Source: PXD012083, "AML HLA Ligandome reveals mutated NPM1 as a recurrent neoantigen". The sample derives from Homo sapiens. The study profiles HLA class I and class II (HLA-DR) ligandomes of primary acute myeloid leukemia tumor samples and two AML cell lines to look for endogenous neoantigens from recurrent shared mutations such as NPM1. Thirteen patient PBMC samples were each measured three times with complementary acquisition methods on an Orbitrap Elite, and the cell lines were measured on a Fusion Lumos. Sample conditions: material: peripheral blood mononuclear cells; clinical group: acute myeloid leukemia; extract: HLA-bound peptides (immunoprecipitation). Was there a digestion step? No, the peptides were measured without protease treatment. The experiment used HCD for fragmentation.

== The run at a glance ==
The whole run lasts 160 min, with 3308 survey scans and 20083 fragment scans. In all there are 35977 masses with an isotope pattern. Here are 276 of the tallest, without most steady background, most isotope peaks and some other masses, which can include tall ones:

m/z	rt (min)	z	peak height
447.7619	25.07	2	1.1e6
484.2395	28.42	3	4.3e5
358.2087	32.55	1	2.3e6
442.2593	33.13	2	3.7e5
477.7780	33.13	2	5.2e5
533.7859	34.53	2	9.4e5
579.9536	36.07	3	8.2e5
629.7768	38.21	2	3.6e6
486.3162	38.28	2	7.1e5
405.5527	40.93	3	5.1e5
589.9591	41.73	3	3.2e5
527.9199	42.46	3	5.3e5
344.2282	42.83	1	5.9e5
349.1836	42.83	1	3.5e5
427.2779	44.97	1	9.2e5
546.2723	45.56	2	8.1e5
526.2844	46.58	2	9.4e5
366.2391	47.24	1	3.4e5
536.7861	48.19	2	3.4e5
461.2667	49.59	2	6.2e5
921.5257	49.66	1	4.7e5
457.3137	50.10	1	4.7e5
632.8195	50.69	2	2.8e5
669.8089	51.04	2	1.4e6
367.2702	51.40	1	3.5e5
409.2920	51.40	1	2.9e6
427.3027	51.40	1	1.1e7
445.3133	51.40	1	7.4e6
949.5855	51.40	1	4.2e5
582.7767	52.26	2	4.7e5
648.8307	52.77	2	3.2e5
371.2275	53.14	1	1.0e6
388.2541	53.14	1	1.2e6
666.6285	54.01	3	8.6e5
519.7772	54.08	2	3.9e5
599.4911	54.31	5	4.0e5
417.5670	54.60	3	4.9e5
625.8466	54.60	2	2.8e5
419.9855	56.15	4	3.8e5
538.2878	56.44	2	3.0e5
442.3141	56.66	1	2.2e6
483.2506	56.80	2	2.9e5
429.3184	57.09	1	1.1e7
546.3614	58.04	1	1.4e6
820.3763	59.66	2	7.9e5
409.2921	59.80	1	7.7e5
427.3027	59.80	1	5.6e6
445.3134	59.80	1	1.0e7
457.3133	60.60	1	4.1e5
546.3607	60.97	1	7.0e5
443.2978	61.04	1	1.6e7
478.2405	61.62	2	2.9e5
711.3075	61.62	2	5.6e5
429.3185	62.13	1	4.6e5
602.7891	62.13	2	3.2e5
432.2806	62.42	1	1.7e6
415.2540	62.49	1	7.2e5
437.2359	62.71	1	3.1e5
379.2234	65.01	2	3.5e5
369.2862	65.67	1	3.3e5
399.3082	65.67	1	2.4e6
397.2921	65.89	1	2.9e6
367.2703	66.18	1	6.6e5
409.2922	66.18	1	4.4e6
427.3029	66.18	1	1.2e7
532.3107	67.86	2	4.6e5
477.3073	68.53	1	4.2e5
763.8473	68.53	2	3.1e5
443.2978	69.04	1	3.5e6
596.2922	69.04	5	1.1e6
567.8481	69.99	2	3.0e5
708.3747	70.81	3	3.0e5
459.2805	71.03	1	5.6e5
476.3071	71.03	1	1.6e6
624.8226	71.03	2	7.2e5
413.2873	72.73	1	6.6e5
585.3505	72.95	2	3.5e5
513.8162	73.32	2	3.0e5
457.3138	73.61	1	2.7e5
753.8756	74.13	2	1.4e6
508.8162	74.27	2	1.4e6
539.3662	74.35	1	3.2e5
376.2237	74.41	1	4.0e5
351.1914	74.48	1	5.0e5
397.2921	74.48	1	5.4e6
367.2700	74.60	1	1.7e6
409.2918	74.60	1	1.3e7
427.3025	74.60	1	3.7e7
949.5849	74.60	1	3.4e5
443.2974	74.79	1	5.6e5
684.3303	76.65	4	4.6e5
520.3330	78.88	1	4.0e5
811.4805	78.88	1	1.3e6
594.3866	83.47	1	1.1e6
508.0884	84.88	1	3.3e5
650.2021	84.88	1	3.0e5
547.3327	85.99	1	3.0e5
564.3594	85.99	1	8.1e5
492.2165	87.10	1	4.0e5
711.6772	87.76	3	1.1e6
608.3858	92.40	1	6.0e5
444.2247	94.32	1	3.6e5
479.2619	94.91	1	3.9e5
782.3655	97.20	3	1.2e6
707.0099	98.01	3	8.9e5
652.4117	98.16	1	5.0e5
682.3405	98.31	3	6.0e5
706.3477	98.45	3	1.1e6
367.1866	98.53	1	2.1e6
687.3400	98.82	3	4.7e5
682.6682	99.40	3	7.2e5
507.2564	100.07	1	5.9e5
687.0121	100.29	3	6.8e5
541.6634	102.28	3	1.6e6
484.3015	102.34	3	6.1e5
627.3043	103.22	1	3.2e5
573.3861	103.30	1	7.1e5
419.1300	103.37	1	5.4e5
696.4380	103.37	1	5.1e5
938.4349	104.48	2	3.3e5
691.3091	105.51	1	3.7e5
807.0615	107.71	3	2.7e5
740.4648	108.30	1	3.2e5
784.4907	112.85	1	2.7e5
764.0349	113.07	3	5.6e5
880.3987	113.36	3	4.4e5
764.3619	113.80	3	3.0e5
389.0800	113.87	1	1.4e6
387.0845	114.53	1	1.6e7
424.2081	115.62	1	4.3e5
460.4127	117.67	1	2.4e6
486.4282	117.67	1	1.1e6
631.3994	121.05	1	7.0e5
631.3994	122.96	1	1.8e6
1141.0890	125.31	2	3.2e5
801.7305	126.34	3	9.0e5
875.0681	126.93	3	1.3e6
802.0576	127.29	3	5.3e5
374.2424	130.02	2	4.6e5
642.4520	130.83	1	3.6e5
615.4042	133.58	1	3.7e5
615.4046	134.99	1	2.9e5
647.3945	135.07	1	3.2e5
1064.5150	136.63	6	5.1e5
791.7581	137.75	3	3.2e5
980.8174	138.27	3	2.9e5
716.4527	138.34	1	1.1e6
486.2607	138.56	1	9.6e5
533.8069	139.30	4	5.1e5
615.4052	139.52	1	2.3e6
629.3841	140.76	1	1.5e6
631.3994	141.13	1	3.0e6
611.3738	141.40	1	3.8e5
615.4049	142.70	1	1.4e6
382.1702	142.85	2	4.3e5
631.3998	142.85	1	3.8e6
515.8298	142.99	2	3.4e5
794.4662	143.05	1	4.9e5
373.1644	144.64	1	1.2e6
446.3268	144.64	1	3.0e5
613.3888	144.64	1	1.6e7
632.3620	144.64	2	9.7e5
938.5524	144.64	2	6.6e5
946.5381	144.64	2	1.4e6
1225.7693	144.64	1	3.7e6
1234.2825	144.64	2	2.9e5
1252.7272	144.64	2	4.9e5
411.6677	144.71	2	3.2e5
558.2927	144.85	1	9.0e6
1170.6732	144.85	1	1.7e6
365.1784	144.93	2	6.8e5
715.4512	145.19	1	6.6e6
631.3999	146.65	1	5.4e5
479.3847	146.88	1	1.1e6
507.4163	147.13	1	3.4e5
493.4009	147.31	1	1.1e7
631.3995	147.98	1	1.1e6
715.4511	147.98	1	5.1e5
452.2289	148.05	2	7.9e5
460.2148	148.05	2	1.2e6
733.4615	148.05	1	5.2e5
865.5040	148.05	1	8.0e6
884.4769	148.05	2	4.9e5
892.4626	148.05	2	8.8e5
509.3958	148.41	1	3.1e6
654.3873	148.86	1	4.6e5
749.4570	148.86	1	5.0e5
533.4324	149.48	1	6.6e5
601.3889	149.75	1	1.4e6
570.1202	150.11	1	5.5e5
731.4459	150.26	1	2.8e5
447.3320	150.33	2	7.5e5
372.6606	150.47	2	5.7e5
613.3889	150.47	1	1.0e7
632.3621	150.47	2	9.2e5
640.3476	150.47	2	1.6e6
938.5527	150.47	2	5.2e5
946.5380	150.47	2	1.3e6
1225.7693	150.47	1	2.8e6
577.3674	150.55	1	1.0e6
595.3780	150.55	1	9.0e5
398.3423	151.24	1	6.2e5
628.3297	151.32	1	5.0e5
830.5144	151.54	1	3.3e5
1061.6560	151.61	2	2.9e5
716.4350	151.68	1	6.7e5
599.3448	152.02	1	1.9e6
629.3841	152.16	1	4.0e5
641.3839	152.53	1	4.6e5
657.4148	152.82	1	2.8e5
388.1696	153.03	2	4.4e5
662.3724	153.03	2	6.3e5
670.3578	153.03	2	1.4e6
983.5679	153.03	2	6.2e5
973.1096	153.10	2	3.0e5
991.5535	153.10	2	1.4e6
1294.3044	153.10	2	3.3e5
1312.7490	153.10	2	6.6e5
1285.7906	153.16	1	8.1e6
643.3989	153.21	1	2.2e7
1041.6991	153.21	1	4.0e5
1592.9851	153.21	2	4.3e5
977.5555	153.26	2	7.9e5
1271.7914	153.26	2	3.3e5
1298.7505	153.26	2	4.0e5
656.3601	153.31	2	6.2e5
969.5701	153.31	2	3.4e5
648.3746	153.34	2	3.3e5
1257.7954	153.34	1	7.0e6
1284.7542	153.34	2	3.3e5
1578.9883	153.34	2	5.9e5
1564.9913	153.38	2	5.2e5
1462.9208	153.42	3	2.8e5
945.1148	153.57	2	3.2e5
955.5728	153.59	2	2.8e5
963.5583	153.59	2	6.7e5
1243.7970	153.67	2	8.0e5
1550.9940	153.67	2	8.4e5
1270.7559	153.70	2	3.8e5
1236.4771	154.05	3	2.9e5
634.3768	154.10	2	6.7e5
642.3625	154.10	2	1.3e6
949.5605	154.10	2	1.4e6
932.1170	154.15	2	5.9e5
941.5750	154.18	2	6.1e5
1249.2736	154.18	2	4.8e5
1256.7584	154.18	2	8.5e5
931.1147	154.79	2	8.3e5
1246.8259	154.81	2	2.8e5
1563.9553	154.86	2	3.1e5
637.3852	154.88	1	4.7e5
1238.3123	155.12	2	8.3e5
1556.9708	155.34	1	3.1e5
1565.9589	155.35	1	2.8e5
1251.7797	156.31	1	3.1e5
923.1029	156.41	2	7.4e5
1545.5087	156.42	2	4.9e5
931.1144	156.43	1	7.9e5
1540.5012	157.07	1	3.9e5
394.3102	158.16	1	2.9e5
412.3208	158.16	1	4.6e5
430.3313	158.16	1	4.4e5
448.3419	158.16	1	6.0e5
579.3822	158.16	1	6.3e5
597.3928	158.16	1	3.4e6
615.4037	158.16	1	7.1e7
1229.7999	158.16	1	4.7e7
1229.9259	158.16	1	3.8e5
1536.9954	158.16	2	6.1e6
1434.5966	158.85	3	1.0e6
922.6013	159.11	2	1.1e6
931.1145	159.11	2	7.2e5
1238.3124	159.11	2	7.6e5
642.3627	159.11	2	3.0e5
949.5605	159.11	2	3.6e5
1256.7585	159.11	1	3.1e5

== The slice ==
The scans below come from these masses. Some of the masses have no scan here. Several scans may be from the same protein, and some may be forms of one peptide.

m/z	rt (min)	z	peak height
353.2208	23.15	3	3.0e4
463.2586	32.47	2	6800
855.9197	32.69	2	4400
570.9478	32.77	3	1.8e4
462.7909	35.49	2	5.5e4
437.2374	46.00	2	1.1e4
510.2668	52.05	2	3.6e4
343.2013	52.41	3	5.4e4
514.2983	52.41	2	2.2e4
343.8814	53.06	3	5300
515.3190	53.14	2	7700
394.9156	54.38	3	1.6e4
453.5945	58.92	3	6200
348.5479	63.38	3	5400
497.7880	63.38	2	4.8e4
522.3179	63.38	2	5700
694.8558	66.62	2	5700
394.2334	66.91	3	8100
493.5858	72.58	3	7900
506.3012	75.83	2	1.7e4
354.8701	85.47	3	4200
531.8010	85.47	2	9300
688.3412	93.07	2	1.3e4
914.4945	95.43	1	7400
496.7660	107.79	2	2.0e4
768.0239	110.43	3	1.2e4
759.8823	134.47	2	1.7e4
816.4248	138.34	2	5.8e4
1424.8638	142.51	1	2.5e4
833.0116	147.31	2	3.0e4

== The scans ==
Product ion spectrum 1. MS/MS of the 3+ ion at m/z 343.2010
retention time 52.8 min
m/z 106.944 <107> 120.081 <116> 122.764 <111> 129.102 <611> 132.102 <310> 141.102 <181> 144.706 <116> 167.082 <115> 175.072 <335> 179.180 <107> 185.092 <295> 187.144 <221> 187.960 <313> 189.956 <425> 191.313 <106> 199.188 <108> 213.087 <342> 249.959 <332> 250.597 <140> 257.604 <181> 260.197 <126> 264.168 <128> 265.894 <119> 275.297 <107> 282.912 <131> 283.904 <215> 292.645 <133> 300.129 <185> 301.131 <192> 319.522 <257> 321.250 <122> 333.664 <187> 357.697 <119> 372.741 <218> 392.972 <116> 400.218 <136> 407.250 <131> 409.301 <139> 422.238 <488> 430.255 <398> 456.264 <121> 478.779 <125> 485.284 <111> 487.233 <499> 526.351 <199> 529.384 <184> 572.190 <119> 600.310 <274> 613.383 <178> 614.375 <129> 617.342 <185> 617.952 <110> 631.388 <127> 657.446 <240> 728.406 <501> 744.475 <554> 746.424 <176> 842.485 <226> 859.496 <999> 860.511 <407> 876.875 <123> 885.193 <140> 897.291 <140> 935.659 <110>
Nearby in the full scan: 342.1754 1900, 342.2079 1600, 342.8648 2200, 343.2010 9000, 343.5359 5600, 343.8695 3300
Sequence: APDSQRLKL
Est. probability: 99%
Source protein: Structural maintenance of chromosomes protein 3 (SMC3, Q9UQE7)
Matched peaks:
859.496,y7
744.475,y6
430.255,y7^2
132.102,y1
319.522,y8^3
657.446,y5
842.485,y7-17
187.144,y3^2
372.741,y6^2
526.351,int(QRLK)
529.384,y4
141.102,a2
260.197,y2
478.779,y8^2
485.284,int(SQRL)

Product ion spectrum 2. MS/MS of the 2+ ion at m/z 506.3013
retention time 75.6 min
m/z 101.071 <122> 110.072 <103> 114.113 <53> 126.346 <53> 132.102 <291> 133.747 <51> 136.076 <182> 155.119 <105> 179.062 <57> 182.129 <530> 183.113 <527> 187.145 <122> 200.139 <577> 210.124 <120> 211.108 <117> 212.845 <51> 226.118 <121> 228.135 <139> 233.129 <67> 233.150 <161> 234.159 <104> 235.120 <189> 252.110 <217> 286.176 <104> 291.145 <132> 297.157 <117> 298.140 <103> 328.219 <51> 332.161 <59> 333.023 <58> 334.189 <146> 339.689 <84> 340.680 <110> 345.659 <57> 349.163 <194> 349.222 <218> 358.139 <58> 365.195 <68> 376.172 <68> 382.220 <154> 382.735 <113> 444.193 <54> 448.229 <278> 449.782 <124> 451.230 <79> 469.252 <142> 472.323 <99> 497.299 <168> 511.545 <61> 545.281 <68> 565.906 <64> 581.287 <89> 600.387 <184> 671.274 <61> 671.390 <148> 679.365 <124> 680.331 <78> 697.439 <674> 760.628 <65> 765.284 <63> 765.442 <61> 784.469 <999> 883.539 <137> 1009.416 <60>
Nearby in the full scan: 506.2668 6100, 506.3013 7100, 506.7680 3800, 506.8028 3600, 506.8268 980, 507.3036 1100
Sequence: QVSPQRIAL
Est. probability: 99%
Source protein: Integrin beta-3 (ITGB3, P05106)
Matched peaks:
784.469,y7
697.439,y6
200.139,a2
132.102,y1
349.222,y6^2
600.387,y5
497.299,prec-18^2
382.220,int(PQR)
469.252,int(SPQR)
228.135,b2
883.539,y8
101.071,a1
226.118,int(PQ)
210.124,b2-18
297.157,b3-18
211.108,b2-17
298.140,b3-17
472.323,y4
339.689,b6-18^2

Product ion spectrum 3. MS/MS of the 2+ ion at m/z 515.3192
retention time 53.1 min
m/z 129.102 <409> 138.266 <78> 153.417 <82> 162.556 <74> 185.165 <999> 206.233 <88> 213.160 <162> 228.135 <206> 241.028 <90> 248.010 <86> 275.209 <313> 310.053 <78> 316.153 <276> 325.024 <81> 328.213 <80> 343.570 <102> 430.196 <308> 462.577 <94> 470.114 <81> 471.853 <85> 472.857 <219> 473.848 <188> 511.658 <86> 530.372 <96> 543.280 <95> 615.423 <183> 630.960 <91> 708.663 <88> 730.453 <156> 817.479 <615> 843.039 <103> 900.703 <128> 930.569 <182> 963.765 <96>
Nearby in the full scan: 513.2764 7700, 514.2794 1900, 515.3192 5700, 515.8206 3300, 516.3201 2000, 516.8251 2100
Sequence: VLSDINLKK
Est. probability: 99%
Source protein: Neuroepithelial cell-transforming gene 1 protein (NET1, Q7Z628)
Matched peaks:
185.165,a2
817.479,y7
129.102,y1-18
275.209,y2
430.196,int(SDIN)
316.153,int(LSD)
228.135,int(IN)
615.423,y5
930.569,y8
213.160,b2
730.453,y6

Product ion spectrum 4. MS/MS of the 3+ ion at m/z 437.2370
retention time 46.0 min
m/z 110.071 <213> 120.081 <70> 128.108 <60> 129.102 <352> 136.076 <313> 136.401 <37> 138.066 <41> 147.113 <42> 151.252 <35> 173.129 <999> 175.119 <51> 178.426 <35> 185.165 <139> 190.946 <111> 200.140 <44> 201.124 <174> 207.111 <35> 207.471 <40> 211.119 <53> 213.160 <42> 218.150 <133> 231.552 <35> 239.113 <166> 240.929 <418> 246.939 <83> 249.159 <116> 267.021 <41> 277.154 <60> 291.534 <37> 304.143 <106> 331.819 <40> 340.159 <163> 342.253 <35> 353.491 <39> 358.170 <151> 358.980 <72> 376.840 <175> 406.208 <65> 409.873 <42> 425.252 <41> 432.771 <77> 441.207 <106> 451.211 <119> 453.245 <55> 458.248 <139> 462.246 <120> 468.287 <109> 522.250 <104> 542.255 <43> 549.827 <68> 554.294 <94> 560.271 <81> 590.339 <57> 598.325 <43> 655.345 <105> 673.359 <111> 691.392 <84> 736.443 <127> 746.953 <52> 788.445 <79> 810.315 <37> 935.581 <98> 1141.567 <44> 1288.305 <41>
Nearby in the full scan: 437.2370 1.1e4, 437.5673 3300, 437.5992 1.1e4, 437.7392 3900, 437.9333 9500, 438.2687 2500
Sequence: unidentified

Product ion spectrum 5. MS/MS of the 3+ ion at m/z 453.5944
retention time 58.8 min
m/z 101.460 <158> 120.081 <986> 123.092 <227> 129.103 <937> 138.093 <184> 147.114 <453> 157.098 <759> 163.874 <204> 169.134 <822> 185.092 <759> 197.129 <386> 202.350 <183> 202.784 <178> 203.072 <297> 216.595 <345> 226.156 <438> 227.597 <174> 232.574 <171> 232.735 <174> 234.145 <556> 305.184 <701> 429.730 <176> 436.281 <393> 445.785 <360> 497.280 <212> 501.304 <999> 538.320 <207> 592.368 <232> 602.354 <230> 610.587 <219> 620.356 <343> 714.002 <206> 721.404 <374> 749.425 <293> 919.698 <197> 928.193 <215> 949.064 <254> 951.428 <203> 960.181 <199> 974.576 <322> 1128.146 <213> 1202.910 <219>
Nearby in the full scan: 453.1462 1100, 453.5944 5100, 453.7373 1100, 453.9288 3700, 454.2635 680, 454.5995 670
Sequence: SPVTPKFTPVASK
Est. probability: 99%
Source protein: Zyxin (ZYX, Q15942)
Matched peaks:
501.304,y5
120.081,imm. F
129.103,y1-18
169.134,int(PV-28)
157.098,a2
185.092,b2
305.184,y3
234.145,y2
147.114,y1
226.156,int(PK)
197.129,int(PV)
974.576,y9
749.425,y7
602.354,y6
538.320,y10^2

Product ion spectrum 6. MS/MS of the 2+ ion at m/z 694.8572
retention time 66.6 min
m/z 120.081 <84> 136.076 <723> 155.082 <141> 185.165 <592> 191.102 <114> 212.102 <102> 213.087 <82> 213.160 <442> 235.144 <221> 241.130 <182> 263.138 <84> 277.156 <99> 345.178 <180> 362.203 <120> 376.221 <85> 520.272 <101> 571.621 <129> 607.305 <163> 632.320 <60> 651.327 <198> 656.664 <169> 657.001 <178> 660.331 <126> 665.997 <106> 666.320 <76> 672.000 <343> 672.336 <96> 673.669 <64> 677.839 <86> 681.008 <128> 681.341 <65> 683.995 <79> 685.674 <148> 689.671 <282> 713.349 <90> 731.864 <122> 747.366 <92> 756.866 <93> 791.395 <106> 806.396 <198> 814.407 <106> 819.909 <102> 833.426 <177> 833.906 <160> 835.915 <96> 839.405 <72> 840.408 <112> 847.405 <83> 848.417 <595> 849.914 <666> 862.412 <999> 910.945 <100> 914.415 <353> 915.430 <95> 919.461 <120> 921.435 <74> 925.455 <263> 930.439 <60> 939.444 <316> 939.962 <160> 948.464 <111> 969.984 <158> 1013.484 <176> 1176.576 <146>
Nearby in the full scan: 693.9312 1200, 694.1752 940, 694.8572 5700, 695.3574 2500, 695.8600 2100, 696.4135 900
Sequence: VIYVGSYSGTSQK
Est. probability: 99%
Source protein: Zinc finger protein 62 homolog (ZFP62, Q8NB50)
Matched peaks:
136.076,imm. Y
185.165,a2
213.160,b2
914.415,y9
345.178,y3-17
1013.484,y10
607.305,y6
1176.576,y11
362.203,y3
520.272,y5
376.221,b3
839.405,y8-18

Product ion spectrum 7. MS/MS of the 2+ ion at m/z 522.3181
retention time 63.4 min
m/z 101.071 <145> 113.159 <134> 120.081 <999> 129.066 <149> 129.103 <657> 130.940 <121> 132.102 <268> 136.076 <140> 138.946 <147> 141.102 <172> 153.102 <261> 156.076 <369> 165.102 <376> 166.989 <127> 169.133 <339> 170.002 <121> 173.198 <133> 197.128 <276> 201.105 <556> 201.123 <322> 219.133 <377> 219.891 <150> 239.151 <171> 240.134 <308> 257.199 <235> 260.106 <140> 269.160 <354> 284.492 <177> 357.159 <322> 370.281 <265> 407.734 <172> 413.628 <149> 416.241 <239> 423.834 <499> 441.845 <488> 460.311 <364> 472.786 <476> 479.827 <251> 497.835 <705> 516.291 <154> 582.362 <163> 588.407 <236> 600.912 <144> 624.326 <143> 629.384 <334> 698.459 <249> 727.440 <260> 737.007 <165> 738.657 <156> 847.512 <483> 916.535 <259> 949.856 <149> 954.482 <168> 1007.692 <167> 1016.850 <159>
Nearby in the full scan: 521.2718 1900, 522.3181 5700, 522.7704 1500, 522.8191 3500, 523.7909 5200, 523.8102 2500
Sequence: VPMQKKLSL
Est. probability: 99%
Source protein: Cas scaffolding protein family member 4 (CASS4, Q9NQ75)
Matched peaks:
847.512,y7
472.786,y8^2
219.133,y2
460.311,y4
169.133,a2
201.123,y2-18
357.159,int(PMQ)
197.128,b2
132.102,y1
370.281,int(KKL)
698.459,y6-18
588.407,y5
101.071,imm. Q

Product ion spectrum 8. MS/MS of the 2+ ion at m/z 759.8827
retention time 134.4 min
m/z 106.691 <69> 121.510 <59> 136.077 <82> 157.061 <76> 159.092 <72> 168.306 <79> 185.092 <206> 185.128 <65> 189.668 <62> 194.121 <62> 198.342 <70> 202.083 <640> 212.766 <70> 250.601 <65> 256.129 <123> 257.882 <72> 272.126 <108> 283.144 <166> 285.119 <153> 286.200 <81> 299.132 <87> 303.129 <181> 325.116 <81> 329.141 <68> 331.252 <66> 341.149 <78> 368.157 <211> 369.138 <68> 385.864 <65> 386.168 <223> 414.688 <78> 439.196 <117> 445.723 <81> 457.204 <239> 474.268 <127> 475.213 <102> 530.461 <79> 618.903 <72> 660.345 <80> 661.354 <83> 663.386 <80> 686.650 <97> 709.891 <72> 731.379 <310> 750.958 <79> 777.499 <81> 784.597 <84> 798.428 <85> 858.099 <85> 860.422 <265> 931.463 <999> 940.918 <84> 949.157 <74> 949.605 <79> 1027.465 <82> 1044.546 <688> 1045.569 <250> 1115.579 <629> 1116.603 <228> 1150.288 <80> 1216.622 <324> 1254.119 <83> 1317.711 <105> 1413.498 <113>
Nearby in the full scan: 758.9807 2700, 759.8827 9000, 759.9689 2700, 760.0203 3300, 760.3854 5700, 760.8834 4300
Sequence: SNTTAIAEAWARLD
Est. probability: 99%
Source protein: Tubulin alpha-1B chain (TUBA1B, P68363) (or a close relative)
Matched peaks:
931.463,y8
1044.546,y9
202.083,b2
1115.579,y10
1216.622,y11
731.379,y6
860.422,y7
457.204,b5-18
386.168,b4-18
303.129,b3
285.119,b3-18
474.268,y4
272.126,int(AEA)
475.213,b5
660.345,y5
159.092,imm. W
185.128,int(AI)

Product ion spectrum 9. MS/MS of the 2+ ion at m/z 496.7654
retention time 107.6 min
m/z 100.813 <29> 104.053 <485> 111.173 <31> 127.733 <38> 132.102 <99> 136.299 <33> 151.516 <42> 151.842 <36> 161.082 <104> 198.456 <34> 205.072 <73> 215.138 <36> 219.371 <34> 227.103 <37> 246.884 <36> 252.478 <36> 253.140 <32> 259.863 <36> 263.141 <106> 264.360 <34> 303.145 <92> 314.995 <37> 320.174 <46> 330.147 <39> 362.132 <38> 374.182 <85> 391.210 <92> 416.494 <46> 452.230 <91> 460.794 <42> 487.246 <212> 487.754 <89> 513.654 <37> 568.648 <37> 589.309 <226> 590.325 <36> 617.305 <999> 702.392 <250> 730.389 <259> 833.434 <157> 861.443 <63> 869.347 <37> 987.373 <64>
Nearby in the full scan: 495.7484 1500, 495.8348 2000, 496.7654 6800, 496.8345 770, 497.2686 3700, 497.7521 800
Sequence: YRAPEIML
Est. probability: 50%
Next best: YRAPELML 50%
Leucine and isoleucine cannot be told apart here.
Source protein: Mitogen-activated protein kinase 14 (MAPK14, Q16539) (or a close relative)
Matched peaks for the leading candidate:
617.305,b5
104.053,imm. M
730.389,b6
702.392,a6
589.309,a5
263.141,y2
132.102,y1
391.210,b3
303.145,b2-17
487.754,prec-18^2
374.182,b3-17
320.174,b2
227.103,int(PE)

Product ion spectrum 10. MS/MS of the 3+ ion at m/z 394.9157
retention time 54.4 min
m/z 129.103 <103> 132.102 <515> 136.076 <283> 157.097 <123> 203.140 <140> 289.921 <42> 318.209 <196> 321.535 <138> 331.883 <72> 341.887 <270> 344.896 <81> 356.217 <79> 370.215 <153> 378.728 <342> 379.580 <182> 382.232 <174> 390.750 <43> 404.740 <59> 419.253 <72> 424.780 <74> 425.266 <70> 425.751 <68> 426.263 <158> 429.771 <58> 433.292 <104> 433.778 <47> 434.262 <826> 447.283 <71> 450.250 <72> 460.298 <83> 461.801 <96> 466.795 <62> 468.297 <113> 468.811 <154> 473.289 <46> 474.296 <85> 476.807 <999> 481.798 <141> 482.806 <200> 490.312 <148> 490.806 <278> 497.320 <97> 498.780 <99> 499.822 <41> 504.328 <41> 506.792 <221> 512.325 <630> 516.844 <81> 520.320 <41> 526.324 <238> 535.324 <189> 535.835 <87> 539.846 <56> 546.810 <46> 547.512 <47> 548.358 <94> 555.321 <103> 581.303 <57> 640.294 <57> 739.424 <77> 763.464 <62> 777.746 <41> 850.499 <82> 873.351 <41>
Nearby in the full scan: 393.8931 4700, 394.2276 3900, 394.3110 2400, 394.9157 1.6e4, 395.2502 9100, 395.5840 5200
Sequence: SPLRREKLAL
Est. probability: 50%
Next best: SPIRREKLAL 50%
Leucine and isoleucine cannot be told apart here.
Source protein: Serine/threonine-protein phosphatase 4 regulatory subunit 3A (PPP4R3A, Q6IN85) (or a close relative)
Matched peaks for the leading candidate:
434.262,b7^2
132.102,y1
490.806,b8^2
526.324,b9^2
370.215,b6^2
481.798,b8-18^2
203.140,y2
157.097,a2
548.358,y9^2
850.499,b7-17
739.424,b6
425.751,b7-17^2
539.846,y9-17^2

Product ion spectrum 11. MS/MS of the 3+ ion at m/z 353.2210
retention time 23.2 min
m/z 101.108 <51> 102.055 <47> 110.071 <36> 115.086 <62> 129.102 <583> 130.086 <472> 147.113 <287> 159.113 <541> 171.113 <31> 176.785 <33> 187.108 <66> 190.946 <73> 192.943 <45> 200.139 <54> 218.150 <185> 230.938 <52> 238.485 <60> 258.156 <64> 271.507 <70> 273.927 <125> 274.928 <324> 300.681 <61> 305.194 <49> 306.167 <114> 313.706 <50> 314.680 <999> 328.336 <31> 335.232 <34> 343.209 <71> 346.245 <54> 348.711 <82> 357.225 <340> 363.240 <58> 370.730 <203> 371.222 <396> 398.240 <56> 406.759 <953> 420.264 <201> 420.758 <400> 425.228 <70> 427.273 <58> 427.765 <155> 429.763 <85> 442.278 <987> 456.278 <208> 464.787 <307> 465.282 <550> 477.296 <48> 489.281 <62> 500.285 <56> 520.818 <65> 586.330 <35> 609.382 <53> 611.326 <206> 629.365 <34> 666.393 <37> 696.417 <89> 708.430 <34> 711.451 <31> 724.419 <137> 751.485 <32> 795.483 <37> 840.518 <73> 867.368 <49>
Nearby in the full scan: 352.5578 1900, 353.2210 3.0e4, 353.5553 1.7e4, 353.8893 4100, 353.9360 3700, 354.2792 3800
Sequence: SVRERLVAK
Est. probability: 99%
Source protein: Tetratricopeptide repeat protein 24 (TTC24, A2A3L6)
Matched peaks:
314.680,b5^2
129.102,y1-18
159.113,y3^2
130.086,y1-17
420.758,b7^2
371.222,b6^2
147.113,y1
456.278,b8^2
611.326,b5-17
218.150,y2
427.765,y7-17^2
306.167,b5-17^2
343.209,b3
187.108,b2
427.273,y7-18^2
200.139,y2-18
101.108,imm. K
477.296,y8-17^2
102.055,imm. E
171.113,int(VA)

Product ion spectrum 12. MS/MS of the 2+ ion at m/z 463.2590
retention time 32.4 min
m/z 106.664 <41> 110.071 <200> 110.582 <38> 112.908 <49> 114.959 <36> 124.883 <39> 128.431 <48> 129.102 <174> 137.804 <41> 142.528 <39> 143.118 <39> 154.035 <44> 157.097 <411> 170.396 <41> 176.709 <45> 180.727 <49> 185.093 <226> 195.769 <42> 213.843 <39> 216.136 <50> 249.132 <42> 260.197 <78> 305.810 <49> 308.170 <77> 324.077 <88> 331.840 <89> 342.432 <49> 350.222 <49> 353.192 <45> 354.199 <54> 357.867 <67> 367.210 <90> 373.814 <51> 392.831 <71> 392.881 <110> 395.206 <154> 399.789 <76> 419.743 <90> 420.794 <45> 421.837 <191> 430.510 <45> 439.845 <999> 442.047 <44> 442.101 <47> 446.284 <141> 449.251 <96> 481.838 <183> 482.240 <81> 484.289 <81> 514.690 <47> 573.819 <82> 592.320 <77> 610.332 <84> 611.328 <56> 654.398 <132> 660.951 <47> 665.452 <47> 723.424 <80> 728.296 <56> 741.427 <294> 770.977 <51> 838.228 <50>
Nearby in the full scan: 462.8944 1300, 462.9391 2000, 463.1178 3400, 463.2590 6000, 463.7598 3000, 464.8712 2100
Sequence: SPSGLHSKL
Est. probability: 90%
Source protein: DNA-directed RNA polymerase III subunit RPC5 (POLR3E, Q9NVU0)
Matched peaks:
157.097,a2
741.427,y7
185.093,b2
110.071,imm. H
395.206,int(SGLH)
654.398,y6
419.743,y8^2
484.289,y4
260.197,y2
308.170,int(GLH)
353.192,int(HSK)

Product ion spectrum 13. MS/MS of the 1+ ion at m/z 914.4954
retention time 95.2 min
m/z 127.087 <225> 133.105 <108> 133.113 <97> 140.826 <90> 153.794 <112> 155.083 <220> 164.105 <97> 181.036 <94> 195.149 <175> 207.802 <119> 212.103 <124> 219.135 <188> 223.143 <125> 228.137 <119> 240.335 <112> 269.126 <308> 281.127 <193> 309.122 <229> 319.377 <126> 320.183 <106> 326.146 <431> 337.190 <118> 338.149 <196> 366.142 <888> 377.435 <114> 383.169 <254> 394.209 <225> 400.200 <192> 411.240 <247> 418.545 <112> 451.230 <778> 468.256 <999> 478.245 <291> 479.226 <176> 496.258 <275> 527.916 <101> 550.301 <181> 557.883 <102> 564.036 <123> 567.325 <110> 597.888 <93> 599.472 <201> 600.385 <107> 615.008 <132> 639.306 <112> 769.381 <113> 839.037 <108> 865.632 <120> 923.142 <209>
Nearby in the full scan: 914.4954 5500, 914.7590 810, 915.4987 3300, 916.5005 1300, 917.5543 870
Sequence: GPNGGIVTSL
Est. probability: 95%
Source protein: GPN-loop GTPase 1 (GPN1, Q9HCN4)
Matched peaks:
468.256,a6
366.142,b5-17
326.146,b4
269.126,b3
478.245,b6-18
496.258,b6
383.169,b5
127.087,a2
155.083,b2
219.135,y2
479.226,b6-17
228.137,int(GGI)
320.183,y3

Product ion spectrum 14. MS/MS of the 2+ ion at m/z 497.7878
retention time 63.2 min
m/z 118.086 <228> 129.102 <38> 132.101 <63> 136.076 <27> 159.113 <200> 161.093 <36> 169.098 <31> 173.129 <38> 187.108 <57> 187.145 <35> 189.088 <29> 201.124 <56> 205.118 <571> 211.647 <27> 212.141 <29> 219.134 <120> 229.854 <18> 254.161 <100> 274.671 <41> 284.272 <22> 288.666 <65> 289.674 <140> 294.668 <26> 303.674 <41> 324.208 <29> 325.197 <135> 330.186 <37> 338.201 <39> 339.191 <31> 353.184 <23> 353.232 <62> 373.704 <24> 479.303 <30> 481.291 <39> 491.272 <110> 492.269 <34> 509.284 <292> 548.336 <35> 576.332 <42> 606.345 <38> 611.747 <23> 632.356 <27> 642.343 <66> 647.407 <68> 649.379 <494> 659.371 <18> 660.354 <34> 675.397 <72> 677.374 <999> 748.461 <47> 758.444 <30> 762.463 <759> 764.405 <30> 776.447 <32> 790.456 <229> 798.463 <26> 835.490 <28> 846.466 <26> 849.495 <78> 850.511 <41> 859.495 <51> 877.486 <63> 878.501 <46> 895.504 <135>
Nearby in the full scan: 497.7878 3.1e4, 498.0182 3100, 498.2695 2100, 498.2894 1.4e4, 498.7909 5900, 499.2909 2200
Sequence: APRPSPAISV
Est. probability: 99%
Source protein: Zyxin (ZYX, Q15942)
Matched peaks:
677.374,b7
762.463,a8
205.118,y2
649.379,a7
509.284,b5
790.456,b8
118.086,y1
325.197,b3
491.272,b5-18
254.161,int(PR)
849.495,a9
877.486,b9
187.108,y2-18
201.124,int(IS)
859.495,b9-18
303.674,b6^2
481.291,a5
173.129,int(IS-28)
606.345,b6
330.186,b7-18^2
660.354,b7-17
169.098,b2
339.191,b7^2
294.668,b6-18^2
353.184,int(PSPA)
659.371,b7-18

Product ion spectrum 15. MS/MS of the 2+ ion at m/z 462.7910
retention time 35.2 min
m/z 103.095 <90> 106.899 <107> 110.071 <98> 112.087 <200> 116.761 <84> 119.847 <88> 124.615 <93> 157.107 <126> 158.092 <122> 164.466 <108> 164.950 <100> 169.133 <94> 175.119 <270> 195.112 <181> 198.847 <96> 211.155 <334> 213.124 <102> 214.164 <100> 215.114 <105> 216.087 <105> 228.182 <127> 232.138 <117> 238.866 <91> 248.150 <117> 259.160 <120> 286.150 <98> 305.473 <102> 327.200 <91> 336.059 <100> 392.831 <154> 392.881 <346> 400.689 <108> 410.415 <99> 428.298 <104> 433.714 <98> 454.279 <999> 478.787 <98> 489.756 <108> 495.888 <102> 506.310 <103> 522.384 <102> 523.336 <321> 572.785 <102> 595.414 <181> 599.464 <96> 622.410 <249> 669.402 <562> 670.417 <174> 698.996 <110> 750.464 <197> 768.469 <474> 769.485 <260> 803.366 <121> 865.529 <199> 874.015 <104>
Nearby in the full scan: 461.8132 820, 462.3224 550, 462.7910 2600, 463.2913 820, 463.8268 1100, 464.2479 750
Sequence: RVGPLVAGR
Est. probability: 99%
Source protein: Platelet glycoprotein Ib alpha chain (GP1BA, P07359)
Matched peaks:
454.279,prec-17^2
669.402,y7
768.469,y8
523.336,b5
175.119,y1
622.410,b6
112.087,imm. R-17
750.464,b8
228.182,a2
157.107,y1-18
158.092,y1-17
232.138,y2
215.114,y2-17
506.310,b5-17
286.150,y3-17

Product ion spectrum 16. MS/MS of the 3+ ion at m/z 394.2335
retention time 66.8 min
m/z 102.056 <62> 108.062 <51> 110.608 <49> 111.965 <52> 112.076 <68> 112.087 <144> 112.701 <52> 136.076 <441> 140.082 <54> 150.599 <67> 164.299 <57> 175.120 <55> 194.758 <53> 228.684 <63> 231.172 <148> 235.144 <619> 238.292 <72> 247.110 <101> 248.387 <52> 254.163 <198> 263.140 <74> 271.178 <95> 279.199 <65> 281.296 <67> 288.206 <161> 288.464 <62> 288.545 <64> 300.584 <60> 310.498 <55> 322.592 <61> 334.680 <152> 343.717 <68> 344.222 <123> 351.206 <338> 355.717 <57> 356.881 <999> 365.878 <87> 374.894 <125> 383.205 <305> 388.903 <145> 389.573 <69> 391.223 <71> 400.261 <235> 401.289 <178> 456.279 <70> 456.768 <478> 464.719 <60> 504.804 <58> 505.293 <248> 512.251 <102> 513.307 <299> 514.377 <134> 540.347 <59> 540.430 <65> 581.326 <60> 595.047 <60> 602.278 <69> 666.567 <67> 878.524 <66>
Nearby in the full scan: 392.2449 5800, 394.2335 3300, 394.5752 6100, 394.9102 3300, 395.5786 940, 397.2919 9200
Sequence: unknown

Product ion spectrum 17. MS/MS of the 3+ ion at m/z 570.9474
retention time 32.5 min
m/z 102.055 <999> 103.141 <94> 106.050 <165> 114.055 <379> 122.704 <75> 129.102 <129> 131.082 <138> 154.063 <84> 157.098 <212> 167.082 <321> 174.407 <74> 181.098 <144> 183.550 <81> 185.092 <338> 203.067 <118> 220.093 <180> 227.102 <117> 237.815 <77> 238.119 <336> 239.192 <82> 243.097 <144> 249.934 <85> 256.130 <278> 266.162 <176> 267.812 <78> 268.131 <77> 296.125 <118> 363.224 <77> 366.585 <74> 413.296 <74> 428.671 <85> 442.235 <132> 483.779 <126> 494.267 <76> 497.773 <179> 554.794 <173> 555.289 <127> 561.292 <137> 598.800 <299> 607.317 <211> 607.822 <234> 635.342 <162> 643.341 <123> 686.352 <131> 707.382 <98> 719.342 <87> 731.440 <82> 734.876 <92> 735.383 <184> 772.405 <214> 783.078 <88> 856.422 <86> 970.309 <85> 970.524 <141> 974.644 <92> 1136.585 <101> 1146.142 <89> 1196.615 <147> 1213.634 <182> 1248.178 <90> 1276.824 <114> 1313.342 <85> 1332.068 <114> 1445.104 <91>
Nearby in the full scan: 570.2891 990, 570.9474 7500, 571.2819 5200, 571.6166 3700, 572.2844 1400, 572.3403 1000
Sequence: [Acetyl]-AEPSAPESKHKSSLNS
Est. probability: 99%
Source protein: Dolichyl-diphosphooligosaccharide--protein glycosyltransferase subunit STT3B (STT3B, Q8TCJ2)
Matched peaks:
102.055,imm. E
114.055,b1
238.119,int(PSA-18)
598.800,y11-17^2
256.130,int(PSA)
607.822,y11^2 M+1
772.405,y7
607.317,y11^2
1213.634,y11
220.093,y2
106.050,y1
635.342,y6
1196.615,y11-17
243.097,b2
442.235,y8-17^2
686.352,y13^2
203.067,y2-17
734.876,y14^2
494.267,y9^2

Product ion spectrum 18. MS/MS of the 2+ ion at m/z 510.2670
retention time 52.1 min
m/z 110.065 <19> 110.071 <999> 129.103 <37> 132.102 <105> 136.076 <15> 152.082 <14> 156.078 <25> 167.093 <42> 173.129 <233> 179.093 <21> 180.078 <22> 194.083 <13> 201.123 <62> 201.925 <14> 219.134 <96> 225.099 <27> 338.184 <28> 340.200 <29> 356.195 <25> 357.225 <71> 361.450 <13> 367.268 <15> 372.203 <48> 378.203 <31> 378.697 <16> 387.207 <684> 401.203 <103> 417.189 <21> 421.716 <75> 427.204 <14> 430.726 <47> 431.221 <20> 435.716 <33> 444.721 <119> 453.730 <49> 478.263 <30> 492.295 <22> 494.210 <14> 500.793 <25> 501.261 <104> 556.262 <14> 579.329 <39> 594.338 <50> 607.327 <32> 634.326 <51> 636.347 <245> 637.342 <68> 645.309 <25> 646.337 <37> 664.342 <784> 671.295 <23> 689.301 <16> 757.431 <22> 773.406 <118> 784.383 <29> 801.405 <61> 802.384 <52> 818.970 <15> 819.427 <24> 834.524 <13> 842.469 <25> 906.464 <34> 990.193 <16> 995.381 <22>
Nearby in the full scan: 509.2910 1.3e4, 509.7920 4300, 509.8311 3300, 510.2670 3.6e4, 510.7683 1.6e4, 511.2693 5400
Sequence: SIRYSGHSL
Est. probability: 99%
Source protein: Platelet glycoprotein Ib alpha chain (GP1BA, P07359)
Matched peaks:
110.071,imm. H
664.342,b6
636.347,a6
173.129,a2
444.721,b8^2
773.406,a7
132.102,y1
501.261,prec-18^2
401.203,b7^2
219.134,y2
357.225,b3
201.123,b2
801.405,b7
802.384,y7-17
646.337,b6-18
435.716,b8-18^2
340.200,b3-17
338.184,y3-18
225.099,int(HS)
356.195,y3
136.076,imm. Y

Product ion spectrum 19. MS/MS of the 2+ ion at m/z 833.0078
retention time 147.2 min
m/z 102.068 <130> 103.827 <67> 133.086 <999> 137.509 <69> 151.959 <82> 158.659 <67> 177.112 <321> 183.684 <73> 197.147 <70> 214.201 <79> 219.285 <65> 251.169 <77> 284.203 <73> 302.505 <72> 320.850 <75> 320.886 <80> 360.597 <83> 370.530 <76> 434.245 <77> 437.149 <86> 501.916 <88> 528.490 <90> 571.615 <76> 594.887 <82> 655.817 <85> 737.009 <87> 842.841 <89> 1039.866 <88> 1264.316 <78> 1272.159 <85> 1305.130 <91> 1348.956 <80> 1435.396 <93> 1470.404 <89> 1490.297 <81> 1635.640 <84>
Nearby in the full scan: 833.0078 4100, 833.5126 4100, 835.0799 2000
Sequence: unassigned

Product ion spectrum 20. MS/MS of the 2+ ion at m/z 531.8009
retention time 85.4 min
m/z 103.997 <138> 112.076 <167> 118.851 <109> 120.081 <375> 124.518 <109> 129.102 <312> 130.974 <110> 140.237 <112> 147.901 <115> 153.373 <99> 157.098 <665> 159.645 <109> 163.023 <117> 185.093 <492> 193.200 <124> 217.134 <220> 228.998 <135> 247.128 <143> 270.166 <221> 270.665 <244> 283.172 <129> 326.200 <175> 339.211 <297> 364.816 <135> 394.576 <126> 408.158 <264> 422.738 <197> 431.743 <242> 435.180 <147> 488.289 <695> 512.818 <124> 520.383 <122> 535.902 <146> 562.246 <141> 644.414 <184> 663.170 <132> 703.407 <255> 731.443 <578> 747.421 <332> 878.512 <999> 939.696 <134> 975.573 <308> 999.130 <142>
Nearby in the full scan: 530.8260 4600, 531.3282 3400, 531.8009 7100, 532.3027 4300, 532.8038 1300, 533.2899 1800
Sequence: SPFSRKLDL
Est. probability: 99%
Source protein: Neuroepithelial cell-transforming gene 1 protein (NET1, Q7Z628) (or a close relative)
Matched peaks:
878.512,y7
488.289,y8^2
157.098,a2
731.443,y6
185.093,b2
120.081,imm. F
975.573,y8
644.414,y5
247.128,y2

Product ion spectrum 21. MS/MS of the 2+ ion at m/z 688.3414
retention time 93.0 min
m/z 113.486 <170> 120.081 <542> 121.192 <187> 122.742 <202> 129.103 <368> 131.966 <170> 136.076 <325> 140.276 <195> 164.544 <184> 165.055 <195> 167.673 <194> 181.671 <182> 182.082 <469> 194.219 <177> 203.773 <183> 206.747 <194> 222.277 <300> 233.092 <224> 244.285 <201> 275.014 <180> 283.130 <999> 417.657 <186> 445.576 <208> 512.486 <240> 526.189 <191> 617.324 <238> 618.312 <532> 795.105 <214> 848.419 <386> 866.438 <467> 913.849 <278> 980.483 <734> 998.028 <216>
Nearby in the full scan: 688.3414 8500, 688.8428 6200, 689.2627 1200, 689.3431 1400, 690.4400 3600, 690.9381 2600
Sequence: KEATSTFTNITY
Est. probability: 90%
Source protein: Integrin beta-3 (ITGB3, P05106)
Matched peaks:
283.130,y2
980.483,b9
120.081,imm. F
618.312,b6
182.082,y1
866.438,b8
848.419,b8-18
136.076,imm. Y

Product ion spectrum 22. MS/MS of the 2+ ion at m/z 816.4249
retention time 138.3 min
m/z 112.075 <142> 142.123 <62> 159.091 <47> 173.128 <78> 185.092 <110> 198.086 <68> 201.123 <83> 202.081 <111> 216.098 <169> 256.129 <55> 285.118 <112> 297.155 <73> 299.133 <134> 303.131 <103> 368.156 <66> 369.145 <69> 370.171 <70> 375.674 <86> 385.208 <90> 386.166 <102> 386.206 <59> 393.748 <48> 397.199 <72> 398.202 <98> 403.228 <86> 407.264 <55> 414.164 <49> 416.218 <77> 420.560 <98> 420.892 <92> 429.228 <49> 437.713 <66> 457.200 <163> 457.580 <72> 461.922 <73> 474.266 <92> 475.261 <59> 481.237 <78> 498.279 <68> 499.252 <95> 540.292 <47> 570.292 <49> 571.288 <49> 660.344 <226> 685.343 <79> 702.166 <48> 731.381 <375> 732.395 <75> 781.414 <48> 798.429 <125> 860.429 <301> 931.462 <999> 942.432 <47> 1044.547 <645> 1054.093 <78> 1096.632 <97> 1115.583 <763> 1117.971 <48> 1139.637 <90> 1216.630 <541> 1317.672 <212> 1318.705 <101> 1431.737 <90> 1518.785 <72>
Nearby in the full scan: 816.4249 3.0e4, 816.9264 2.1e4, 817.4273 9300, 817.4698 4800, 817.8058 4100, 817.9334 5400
Against scan 8, the neutral mass is about 113.08 Da heavier. Shared peaks include that scan's y4, y5, y6, y7, y8, y9, y10 and y11. Shifted by that mass: that scan's b3 to 416.218 (b4 here).
Sequence: LSNTTAIAEAWARLD
Est. probability: 99%
Source protein: Tubulin alpha-1B chain (TUBA1B, P68363) (or a close relative)
Matched peaks:
931.462,y8
1115.583,y10
1044.547,y9
1216.630,y11
731.381,y6
860.429,y7
660.344,y5
1317.672,y12
216.098,int(NT)
285.118,int(SNT-18)
202.081,int(SN)
303.131,int(SNT)
398.202,b4-18
499.252,b5-18
474.266,y4
385.208,int(AIAE)
1431.737,y13
403.228,y3
201.123,b2
173.128,a2
416.218,b4
297.155,b3-18
198.086,int(NT-18)
386.206,y3-17
570.292,b6-18
159.091,imm. W

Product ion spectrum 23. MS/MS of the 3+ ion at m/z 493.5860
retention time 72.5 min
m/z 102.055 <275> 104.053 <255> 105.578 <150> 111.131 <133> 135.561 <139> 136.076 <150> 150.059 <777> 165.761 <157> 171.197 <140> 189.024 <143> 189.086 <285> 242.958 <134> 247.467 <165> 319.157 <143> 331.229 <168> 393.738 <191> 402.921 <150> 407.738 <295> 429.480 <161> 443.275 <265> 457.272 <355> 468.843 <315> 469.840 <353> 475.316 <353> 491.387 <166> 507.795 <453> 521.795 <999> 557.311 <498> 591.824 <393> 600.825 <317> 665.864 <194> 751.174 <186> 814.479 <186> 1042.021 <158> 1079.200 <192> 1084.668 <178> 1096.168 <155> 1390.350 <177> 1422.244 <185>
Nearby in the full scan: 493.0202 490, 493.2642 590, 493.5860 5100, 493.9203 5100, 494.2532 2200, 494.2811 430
Sequence: RPRAVYAVEASEM
Est. probability: 99%
Source protein: Protein arginine N-methyltransferase 2 (PRMT2, P55345)
Matched peaks:
521.795,b9^2
150.059,y1
557.311,b10^2
591.824,b11-18^2
457.272,b8^2
600.825,b11^2
407.738,b7^2
102.055,imm. E
104.053,imm. M
814.479,b7
136.076,imm. Y

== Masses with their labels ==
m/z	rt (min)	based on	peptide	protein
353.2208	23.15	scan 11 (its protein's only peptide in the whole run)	SVRERLVAK	TTC24 (rests on one peptide)
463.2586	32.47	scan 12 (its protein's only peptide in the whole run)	SPSGLHSKL	POLR3E (rests on one peptide)
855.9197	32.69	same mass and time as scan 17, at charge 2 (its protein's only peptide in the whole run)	[Acetyl]-AEPSAPESKHKSSLNS	STT3B (rests on one peptide)
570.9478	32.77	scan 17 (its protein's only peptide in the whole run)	[Acetyl]-AEPSAPESKHKSSLNS	STT3B (rests on one peptide)
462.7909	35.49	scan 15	RVGPLVAGR	GP1BA
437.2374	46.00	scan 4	no label	-
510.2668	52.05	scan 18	SIRYSGHSL	GP1BA
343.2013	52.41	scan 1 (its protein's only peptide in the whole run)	APDSQRLKL	SMC3 (rests on one peptide)
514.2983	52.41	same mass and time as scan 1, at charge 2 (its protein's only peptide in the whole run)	APDSQRLKL	SMC3 (rests on one peptide)
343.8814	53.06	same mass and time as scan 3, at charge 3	VLSDINLKK	NET1
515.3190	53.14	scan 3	VLSDINLKK	NET1
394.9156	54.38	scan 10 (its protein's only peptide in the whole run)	SPLRREKLAL (I or L uncertain)	PPP4R3A (or a close relative) (rests on one peptide)
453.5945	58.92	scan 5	SPVTPKFTPVASK	ZYX
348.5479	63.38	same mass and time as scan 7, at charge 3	VPMQKKLSL	CASS4
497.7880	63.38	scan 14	APRPSPAISV	ZYX
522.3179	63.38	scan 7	VPMQKKLSL	CASS4
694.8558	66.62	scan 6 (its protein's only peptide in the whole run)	VIYVGSYSGTSQK	ZFP62 (rests on one peptide)
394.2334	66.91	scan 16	no label	-
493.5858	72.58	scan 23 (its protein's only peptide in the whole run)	RPRAVYAVEASEM	PRMT2 (rests on one peptide)
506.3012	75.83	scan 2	QVSPQRIAL	ITGB3
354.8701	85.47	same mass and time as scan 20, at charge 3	SPFSRKLDL	NET1 (or a close relative)
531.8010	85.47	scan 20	SPFSRKLDL	NET1 (or a close relative)
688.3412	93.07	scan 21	KEATSTFTNITY	ITGB3
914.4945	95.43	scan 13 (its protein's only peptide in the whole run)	GPNGGIVTSL	GPN1 (rests on one peptide)
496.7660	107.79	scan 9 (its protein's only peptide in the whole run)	YRAPEIML (I or L uncertain)	MAPK14 (or a close relative) (rests on one peptide)
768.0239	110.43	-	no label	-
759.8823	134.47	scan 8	SNTTAIAEAWARLD	TUBA1B (or a close relative)
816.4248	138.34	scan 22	LSNTTAIAEAWARLD	TUBA1B (or a close relative)
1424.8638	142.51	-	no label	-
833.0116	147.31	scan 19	no label	-

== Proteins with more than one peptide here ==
- Scans 2 and 21: 2 peptides of Integrin beta-3 (ITGB3, P05106). These scans cover residues 108-116 and 774-785 of its 788 residues.
- Scans 3 and 20: 2 peptides of Neuroepithelial cell-transforming gene 1 protein (NET1, Q7Z628). These scans cover residues 296-304 and 349-357 of its 596 residues. 1 of the peptides could also come from a close relative.
- Scans 5 and 14: 2 peptides of Zyxin (ZYX, Q15942). These scans cover residues 3-12 and 267-279 of its 572 residues.
- Scans 8 and 22: 2 peptides of Tubulin alpha-1B chain (TUBA1B, P68363). These scans cover residues 378-392 of its 451 residues. Each could also come from a close relative.
- Scans 15 and 18: 2 peptides of Platelet glycoprotein Ib alpha chain (GP1BA, P07359). These scans cover residues 618-626 and 644-652 of its 652 residues.